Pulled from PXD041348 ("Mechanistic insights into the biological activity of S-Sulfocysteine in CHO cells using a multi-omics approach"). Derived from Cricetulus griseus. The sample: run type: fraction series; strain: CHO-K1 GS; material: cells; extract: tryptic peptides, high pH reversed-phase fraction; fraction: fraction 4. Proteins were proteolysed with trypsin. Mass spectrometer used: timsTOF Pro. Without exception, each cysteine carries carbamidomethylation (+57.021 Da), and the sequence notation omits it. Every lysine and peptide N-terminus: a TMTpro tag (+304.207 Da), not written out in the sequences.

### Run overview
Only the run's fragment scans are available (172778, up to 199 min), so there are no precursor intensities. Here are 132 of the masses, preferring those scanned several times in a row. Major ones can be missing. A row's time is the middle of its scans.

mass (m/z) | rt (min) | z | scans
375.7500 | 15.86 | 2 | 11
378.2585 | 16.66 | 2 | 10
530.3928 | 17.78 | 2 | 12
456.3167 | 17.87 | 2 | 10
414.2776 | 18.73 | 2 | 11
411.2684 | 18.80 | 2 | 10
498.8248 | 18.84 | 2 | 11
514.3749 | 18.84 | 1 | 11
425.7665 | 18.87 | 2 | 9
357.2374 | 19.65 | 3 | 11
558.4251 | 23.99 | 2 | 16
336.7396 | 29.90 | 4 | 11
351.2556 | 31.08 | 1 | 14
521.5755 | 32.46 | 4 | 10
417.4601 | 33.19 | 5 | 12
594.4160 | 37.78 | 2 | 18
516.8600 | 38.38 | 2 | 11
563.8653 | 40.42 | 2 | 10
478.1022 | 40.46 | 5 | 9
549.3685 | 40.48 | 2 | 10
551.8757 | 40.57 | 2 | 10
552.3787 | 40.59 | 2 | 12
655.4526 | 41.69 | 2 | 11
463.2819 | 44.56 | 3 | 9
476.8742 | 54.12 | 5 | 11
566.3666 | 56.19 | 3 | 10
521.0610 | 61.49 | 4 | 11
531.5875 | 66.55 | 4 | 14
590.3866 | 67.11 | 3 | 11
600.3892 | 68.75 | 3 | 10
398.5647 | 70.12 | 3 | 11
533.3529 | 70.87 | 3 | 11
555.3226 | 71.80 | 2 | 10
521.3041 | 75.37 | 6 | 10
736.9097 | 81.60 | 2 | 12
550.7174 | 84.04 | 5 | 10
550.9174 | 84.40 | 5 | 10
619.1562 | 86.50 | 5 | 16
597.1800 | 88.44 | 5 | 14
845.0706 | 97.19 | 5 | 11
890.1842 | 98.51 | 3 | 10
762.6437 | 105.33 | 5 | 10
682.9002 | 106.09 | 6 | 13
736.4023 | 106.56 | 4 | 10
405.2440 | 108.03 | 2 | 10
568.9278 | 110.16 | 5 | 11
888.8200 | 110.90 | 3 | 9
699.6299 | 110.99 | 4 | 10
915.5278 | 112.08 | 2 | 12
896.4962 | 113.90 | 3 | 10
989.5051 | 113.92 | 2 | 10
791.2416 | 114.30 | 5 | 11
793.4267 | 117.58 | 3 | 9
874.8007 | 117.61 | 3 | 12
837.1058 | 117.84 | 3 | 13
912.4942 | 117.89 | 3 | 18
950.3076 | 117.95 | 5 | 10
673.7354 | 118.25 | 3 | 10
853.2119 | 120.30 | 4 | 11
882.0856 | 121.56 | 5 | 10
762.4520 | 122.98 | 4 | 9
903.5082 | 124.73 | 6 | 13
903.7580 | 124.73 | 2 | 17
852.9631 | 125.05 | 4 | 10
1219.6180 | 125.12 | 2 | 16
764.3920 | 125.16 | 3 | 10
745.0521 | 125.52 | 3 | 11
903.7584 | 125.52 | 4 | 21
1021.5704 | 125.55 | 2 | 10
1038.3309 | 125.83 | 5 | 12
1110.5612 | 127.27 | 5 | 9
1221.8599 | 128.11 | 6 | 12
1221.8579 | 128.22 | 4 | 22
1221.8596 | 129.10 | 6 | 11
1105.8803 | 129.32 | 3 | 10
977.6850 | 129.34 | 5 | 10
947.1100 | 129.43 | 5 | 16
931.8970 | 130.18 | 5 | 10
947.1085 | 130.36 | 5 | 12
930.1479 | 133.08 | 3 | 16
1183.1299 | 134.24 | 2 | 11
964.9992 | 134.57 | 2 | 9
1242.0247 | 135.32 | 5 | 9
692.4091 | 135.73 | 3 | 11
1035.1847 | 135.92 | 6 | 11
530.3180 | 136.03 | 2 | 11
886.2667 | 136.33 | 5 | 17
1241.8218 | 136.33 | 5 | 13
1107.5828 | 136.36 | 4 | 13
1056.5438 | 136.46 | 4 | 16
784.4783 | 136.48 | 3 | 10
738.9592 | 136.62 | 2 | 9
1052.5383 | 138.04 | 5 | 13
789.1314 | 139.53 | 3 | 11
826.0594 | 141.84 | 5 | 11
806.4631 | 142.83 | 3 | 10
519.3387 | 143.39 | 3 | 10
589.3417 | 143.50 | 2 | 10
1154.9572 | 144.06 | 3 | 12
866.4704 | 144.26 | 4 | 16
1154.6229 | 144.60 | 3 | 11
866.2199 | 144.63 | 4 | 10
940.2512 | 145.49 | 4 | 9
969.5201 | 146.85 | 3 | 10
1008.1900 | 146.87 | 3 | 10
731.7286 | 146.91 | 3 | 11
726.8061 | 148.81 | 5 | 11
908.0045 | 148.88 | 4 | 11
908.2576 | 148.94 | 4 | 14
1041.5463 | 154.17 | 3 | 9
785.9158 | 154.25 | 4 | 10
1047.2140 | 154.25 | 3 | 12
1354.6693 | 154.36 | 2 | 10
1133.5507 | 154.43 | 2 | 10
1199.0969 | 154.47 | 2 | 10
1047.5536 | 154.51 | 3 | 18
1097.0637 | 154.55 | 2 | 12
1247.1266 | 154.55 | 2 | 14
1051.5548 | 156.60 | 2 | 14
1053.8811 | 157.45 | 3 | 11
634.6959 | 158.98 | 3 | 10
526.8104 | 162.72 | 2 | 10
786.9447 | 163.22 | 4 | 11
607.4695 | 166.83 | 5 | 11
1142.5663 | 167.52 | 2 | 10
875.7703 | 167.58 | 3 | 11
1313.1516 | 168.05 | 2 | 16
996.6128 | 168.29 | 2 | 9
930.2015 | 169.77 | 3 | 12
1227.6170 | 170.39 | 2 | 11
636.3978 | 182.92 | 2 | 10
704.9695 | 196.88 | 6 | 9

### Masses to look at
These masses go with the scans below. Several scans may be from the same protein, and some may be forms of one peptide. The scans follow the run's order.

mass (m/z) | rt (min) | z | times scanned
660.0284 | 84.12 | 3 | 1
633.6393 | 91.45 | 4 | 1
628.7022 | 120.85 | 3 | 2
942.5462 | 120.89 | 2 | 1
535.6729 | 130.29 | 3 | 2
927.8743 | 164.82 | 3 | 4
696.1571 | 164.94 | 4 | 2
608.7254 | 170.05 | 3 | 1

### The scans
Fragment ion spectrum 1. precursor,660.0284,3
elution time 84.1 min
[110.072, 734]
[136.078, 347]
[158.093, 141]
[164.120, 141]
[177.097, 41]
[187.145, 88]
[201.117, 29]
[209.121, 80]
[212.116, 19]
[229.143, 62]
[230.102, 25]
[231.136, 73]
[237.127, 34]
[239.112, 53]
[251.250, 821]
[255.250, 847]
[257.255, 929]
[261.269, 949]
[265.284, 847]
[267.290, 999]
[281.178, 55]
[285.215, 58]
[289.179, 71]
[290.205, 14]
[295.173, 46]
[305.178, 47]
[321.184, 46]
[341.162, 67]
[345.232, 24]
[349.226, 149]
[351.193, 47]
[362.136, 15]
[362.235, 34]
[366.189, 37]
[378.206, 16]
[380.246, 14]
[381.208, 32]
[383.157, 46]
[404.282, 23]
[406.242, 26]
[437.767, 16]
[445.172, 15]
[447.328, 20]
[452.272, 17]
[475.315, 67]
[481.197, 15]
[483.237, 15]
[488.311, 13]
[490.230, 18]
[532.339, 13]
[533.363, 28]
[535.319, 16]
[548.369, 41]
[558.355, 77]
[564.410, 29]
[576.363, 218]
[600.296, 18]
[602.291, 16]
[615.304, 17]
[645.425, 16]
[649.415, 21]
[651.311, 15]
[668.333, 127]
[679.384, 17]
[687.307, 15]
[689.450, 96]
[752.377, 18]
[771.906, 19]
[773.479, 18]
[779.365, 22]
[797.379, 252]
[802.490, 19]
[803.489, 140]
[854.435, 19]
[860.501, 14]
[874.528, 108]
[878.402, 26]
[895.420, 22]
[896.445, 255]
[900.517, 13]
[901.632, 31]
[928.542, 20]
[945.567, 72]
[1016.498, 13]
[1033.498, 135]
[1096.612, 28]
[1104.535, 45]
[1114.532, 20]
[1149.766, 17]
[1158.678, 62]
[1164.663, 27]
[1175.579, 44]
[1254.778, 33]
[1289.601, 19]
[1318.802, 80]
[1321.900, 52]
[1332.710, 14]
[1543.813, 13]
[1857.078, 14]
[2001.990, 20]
Match: GITINAAHVEYSTAAR
Estimated confidence: 99%
From: Elongation factor Tu (H671_3g10221, A0A061IAR7)
Assigned peaks: 668.333 (y6); 797.379 (y7); 896.445 (y8); 1033.498 (y9); 1104.535 (y10); 1175.579 (y11); 1289.601 (y12); 752.377 (y14++); 362.235 (b1); 475.315 (b2); 576.363 (b3); 689.450 (b4); 803.489 (b5); 874.528 (b6); 945.567 (b7); 158.093 (y1-NH3); 651.311 (y6-NH3); 779.365 (y7-H2O); 558.355 (b3-H2O); 928.542 (b7-NH3); 1164.663 (b9-NH3); 1543.813 (b12-NH3); 771.906 (b12-H2O++); 447.328 (a2); 548.369 (a3); 110.072 (immonium H); 136.078 (immonium Y)

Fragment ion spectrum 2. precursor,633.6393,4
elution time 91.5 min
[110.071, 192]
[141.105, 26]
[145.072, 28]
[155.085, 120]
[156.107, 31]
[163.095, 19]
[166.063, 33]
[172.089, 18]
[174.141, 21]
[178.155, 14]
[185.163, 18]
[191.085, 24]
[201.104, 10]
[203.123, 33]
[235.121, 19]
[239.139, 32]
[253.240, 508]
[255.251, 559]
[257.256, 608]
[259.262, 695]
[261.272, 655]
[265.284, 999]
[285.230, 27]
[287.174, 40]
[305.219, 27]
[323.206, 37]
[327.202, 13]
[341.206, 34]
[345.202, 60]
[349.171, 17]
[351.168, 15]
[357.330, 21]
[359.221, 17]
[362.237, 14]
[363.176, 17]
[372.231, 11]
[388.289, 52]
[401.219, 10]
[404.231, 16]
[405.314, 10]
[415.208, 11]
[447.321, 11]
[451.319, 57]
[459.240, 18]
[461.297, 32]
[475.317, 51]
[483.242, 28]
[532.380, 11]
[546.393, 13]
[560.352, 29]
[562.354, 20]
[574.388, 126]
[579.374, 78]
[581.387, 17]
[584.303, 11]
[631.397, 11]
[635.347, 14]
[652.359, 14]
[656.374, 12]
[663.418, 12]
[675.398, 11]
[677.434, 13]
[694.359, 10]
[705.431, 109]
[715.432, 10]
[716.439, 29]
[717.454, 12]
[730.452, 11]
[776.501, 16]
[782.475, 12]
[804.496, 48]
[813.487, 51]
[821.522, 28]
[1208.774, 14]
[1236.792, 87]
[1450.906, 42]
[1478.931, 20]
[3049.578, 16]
Match: GLVMVKPGSIQPHQK
Estimated confidence: 90%
From: Elongation factor Tu (H671_3g10221, A0A061IAR7)
Assigned peaks: 451.319 (y1); 579.374 (y2); 716.439 (y3); 813.487 (y4); 362.237 (b1); 475.317 (b2); 574.388 (b3); 705.431 (b4); 804.496 (b5); 1236.792 (b6); 562.354 (y2-NH3); 730.452 (b9-H2O++); 447.321 (a2); 546.393 (a3); 677.434 (a4); 776.501 (a5); 110.071 (immonium H)

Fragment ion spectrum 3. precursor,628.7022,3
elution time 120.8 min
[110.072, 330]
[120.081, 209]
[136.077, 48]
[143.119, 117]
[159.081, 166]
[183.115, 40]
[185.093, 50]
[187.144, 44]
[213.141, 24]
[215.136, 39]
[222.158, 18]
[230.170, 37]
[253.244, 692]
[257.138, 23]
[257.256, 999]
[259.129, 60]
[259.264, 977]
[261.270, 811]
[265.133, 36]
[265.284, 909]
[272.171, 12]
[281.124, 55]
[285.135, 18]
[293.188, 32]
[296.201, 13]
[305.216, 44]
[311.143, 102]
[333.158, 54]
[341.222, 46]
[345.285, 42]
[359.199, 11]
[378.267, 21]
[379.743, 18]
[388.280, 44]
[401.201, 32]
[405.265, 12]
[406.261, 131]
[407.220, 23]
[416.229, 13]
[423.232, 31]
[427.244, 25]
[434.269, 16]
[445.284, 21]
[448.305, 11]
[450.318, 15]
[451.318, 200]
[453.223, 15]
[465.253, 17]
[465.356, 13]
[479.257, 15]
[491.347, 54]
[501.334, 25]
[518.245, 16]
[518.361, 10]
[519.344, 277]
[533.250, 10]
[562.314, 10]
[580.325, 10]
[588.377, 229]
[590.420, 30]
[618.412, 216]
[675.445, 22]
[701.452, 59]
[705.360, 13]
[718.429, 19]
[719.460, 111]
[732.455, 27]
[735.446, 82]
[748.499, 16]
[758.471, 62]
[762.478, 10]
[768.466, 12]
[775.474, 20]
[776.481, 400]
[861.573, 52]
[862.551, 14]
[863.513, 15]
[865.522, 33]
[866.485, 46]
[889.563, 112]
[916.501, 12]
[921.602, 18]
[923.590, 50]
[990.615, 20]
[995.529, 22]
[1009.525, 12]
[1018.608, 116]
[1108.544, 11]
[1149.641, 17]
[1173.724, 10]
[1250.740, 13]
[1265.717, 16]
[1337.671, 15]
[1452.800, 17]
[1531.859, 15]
Match: TIVTGIEMFHK
Estimated confidence: 99%
From: Elongation factor Tu (H671_3g10221, A0A061IAR7)
Assigned peaks: 451.318 (y1); 588.377 (y2); 735.446 (y3); 866.485 (y4); 995.529 (y5); 406.261 (b1); 519.344 (b2); 618.412 (b3); 719.460 (b4); 776.481 (b5); 889.563 (b6); 1018.608 (b7); 1149.641 (b8); 501.334 (b2-H2O); 701.452 (b4-H2O); 758.471 (b5-H2O); 378.267 (a1); 491.347 (a2); 590.420 (a3); 861.573 (a6); 990.615 (a7); 401.201 (TGIE internal); 110.072 (immonium H); 120.081 (immonium F); 305.216 (intact tag)

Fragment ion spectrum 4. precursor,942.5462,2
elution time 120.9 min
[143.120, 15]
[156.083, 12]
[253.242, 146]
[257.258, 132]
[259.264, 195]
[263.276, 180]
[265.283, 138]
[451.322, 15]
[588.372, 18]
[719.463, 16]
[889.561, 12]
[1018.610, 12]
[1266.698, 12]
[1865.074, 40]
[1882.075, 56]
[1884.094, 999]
The same neutral mass as scan 3, at another charge and at about the same time. Recurring here: that scan's b4, b6, b7, y1 and y2.
Match: TIVTGIEMFHK
Estimated confidence: 90%
From: Elongation factor Tu (H671_3g10221, A0A061IAR7)
Assigned peaks: 451.322 (y1); 588.372 (y2); 1266.698 (y8); 719.463 (b4); 889.561 (b6); 1018.610 (b7); 1884.094 (precursor)

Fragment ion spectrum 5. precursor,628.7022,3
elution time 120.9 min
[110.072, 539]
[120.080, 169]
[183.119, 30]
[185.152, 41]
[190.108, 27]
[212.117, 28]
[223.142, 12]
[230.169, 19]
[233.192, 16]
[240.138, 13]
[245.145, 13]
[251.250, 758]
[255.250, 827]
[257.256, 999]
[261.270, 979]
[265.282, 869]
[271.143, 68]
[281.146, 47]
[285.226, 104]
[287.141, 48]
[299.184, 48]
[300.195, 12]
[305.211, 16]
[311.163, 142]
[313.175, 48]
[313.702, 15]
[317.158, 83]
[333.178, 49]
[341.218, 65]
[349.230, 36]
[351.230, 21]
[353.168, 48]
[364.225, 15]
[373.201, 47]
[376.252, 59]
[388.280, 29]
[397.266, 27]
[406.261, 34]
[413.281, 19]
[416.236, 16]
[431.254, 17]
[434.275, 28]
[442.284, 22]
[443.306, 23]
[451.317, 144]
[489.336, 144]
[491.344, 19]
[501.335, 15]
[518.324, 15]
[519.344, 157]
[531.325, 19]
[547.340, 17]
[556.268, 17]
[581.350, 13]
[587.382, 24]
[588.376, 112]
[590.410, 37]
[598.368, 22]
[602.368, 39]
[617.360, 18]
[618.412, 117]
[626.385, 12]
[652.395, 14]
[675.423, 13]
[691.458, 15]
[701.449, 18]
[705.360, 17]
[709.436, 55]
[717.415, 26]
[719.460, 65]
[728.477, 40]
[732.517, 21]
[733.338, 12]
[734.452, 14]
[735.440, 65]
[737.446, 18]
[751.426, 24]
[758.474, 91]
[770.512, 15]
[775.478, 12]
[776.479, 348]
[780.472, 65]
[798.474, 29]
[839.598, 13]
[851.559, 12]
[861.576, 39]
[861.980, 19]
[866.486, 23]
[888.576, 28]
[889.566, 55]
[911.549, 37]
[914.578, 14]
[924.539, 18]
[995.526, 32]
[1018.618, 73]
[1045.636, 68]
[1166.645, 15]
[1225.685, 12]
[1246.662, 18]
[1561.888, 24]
The same precursor as scan 3 and at about the same time. The peaks in common include scan 3's b4, b5, b6, y1, y2, y3, y4 and y5.
Match: TIVTGIEMFHK
Estimated confidence: 99%
From: Elongation factor Tu (H671_3g10221, A0A061IAR7)
Assigned peaks: 451.317 (y1); 588.376 (y2); 735.440 (y3); 866.486 (y4); 995.526 (y5); 406.261 (b1); 519.344 (b2); 618.412 (b3); 719.460 (b4); 776.479 (b5); 889.566 (b6); 501.335 (b2-H2O); 701.449 (b4-H2O); 758.474 (b5-H2O); 491.344 (a2); 590.410 (a3); 110.072 (immonium H); 120.080 (immonium F); 305.211 (intact tag)

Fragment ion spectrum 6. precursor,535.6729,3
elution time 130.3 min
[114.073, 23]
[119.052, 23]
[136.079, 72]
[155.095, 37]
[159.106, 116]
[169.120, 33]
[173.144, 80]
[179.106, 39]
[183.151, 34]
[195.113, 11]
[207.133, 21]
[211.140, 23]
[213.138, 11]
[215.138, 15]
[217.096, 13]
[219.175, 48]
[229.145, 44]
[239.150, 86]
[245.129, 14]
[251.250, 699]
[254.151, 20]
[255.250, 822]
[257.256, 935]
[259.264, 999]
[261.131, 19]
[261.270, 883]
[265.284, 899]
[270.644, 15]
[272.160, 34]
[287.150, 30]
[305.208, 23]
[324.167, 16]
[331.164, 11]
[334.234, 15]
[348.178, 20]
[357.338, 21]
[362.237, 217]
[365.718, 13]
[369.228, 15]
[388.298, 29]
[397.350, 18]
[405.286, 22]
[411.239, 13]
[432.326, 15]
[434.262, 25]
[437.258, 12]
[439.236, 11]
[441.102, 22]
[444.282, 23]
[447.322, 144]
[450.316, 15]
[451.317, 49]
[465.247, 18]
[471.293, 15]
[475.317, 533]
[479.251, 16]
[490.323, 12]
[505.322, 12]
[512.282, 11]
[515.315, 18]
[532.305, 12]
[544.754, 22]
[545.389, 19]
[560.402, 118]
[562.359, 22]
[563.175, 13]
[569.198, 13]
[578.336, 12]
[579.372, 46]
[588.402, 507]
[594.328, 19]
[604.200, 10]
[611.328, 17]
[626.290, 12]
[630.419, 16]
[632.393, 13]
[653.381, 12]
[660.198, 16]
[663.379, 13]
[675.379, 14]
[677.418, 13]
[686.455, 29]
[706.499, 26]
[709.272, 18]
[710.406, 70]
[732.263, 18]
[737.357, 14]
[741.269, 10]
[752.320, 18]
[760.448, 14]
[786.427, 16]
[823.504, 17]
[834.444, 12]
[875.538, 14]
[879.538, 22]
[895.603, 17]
Match: GILPPLMQK
Estimated confidence: 99%
From: Solute carrier family 25, member 51 (A0A8C2MGE5)
Assigned peaks: 451.317 (y1); 579.372 (y2); 710.406 (y3); 823.504 (y4); 362.237 (b1); 475.317 (b2); 588.402 (b3); 895.603 (b6); 562.359 (y2-NH3); 447.322 (a2); 560.402 (a3)

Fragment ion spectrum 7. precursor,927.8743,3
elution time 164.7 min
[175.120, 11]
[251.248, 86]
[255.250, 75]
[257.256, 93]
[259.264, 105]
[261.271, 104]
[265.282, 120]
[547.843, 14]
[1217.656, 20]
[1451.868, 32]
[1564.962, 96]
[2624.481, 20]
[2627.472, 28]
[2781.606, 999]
Match: DLEKPFLLPIESVYSIPGR
Estimated confidence: 60%
Runners-up: none of these (40%)
From: Elongation factor Tu (H671_3g10221, A0A061IAR7), if the peptide is right
Assigned peaks: 175.120 (y1); 1217.656 (y11); 547.843 (b4++); 1451.868 (b7); 1564.962 (b8); 2781.606 (precursor)

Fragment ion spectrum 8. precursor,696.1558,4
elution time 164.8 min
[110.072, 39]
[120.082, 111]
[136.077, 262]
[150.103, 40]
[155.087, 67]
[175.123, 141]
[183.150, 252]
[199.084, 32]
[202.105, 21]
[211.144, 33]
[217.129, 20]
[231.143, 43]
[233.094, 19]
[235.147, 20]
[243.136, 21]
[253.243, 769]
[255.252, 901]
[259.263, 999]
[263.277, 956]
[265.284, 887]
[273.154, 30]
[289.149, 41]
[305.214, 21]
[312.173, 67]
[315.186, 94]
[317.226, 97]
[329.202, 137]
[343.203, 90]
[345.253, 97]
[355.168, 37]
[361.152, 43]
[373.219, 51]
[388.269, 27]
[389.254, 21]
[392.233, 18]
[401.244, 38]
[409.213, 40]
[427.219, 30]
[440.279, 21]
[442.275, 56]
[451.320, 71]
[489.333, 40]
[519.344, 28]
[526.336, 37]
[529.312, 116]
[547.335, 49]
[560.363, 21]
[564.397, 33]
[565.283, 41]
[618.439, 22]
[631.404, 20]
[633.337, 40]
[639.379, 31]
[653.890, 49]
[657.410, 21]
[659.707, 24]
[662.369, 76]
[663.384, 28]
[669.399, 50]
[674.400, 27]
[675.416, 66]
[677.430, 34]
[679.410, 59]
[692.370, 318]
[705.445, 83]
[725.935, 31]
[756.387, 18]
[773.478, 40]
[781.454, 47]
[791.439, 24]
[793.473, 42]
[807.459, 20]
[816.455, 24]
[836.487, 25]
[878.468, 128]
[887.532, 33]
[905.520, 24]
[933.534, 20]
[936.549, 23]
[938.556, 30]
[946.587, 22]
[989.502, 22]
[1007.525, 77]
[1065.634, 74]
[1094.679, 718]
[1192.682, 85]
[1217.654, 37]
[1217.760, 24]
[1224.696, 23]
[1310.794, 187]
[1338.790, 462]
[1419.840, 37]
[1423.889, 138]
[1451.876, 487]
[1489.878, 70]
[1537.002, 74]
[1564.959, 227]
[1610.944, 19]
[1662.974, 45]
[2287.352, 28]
Match: DLEKPFLLPIESVYSIPGR
Estimated confidence: 99%
From: Elongation factor Tu (H671_3g10221, A0A061IAR7)
Assigned peaks: 442.275 (y4); 529.312 (y5); 692.370 (y6); 791.439 (y7); 878.468 (y8); 1007.525 (y9); 1217.654 (y11); 662.369 (b3); 1094.679 (b4); 1338.790 (b6); 1451.876 (b7); 1564.959 (b8); 989.502 (y9-H2O); 1310.794 (a6); 1423.889 (a7); 427.219 (PIES internal); 677.430 (KPF internal); 120.082 (immonium F); 136.077 (immonium Y); 305.214 (intact tag)

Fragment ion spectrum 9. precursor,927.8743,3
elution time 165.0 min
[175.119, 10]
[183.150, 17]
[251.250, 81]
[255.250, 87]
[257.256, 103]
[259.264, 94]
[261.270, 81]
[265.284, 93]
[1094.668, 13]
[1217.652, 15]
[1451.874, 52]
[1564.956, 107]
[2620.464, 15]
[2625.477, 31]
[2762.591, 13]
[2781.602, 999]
The same neutral mass as scan 8, in a different charge state and at about the same time. Shared peaks include that scan's b4, b7, b8 and y11.
Match: DLEKPFLLPIESVYSIPGR
Estimated confidence: 60%
Runners-up: none of these (40%)
From: Elongation factor Tu (H671_3g10221, A0A061IAR7), if the peptide is right
Assigned peaks: 175.119 (y1); 1217.652 (y11); 1094.668 (b4); 1451.874 (b7); 1564.956 (b8); 2781.602 (precursor)

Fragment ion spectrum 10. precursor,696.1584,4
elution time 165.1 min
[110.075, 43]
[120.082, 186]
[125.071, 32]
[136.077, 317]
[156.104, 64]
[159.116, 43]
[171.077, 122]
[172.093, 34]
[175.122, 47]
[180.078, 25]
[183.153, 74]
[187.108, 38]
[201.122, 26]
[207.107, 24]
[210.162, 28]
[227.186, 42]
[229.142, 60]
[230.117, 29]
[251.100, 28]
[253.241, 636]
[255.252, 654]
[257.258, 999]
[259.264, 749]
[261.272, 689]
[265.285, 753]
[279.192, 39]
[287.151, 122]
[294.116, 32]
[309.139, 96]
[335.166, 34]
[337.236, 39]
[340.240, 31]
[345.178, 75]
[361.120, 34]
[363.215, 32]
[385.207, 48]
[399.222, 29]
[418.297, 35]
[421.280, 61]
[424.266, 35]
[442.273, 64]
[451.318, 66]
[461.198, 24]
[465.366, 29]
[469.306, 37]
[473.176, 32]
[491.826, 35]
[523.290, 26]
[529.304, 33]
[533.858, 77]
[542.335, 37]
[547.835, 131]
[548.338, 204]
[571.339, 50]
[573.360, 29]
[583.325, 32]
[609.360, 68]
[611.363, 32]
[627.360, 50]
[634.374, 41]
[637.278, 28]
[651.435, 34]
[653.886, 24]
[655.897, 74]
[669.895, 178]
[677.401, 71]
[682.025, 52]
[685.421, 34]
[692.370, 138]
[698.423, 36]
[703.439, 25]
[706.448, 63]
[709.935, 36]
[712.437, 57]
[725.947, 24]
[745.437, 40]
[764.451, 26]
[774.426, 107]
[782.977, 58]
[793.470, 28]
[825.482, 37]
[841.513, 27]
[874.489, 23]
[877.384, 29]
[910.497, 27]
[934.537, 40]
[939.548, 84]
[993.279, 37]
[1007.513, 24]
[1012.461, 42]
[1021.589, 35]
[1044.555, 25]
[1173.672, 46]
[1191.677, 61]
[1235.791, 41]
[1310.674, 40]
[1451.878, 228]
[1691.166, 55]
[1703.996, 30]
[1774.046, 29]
Same precursor as scan 8 and at about the same time. The peaks in common include scan 8's b7, y4, y5, y6 and y9.
Match: DLEKPFLLPIESVYSIPGR
Estimated confidence: 98%
From: Elongation factor Tu (H671_3g10221, A0A061IAR7)
Assigned peaks: 175.122 (y1); 442.273 (y4); 529.304 (y5); 692.370 (y6); 1007.513 (y9); 547.835 (b4++); 669.895 (b6++); 1451.878 (b7); 782.977 (b8++); 424.266 (y4-H2O); 634.374 (a3); 120.082 (immonium F); 136.077 (immonium Y)

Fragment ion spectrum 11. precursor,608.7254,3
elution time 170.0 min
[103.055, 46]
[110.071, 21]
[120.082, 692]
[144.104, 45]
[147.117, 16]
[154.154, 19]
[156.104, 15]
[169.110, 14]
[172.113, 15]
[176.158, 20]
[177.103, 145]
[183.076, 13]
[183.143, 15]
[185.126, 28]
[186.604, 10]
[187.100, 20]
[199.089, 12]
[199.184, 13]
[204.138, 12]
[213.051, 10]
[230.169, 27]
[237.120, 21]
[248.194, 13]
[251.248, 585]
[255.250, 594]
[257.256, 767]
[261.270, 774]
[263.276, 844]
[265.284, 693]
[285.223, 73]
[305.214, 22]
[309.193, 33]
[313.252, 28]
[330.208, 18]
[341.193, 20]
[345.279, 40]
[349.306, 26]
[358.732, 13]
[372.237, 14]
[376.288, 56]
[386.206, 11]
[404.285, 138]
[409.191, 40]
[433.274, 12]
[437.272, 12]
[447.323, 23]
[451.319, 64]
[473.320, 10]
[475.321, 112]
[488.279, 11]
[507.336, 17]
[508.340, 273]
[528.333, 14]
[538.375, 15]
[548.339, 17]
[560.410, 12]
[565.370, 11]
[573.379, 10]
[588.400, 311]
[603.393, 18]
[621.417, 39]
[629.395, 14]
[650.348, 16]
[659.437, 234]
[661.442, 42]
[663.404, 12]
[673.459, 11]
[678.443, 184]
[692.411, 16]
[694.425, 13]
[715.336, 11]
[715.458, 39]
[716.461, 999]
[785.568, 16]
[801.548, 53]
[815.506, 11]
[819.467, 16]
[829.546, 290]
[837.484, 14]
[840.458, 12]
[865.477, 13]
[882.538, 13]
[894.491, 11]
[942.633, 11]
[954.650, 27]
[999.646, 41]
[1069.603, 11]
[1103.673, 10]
Match: VALAGLLGFGLGK
Estimated confidence: 99%
From: OCIA domain containing 2 (Ociad2, G3IEB3)
Assigned peaks: 451.319 (y1); 508.340 (y2); 621.417 (y3); 678.443 (y4); 882.538 (y6); 404.285 (b1); 475.321 (b2); 588.400 (b3); 659.437 (b4); 716.461 (b5); 829.546 (b6); 942.633 (b7); 999.646 (b8); 376.288 (a1); 447.323 (a2); 560.410 (a3); 801.548 (a6); 120.082 (immonium F); 305.214 (intact tag)

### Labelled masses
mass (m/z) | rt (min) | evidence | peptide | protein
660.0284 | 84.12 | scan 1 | GITINAAHVEYSTAAR | Elongation factor Tu (A0A061IAR7)
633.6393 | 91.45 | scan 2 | GLVMVKPGSIQPHQK | Elongation factor Tu (A0A061IAR7)
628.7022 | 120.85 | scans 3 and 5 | TIVTGIEMFHK | Elongation factor Tu (A0A061IAR7)
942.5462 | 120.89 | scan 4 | TIVTGIEMFHK | Elongation factor Tu (A0A061IAR7)
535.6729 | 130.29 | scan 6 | GILPPLMQK | Solute carrier family 25, member 51 (A0A8C2MGE5)
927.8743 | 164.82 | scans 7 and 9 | DLEKPFLLPIESVYSIPGR (uncertain) | Elongation factor Tu (A0A061IAR7), if the peptide is right
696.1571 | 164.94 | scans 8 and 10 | DLEKPFLLPIESVYSIPGR | Elongation factor Tu (A0A061IAR7)
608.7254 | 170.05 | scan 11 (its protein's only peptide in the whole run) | VALAGLLGFGLGK | Ociad2 (rests on one peptide)

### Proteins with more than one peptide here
- Scans 1, 2, 3, 4, 5, 8 and 10: 4 peptides of Elongation factor Tu (H671_3g10221, A0A061IAR7). These scans cover residues 105-120, 259-277, 307-317 and 343-357 of its 458 residues. Scans 7 and 9 may belong here too.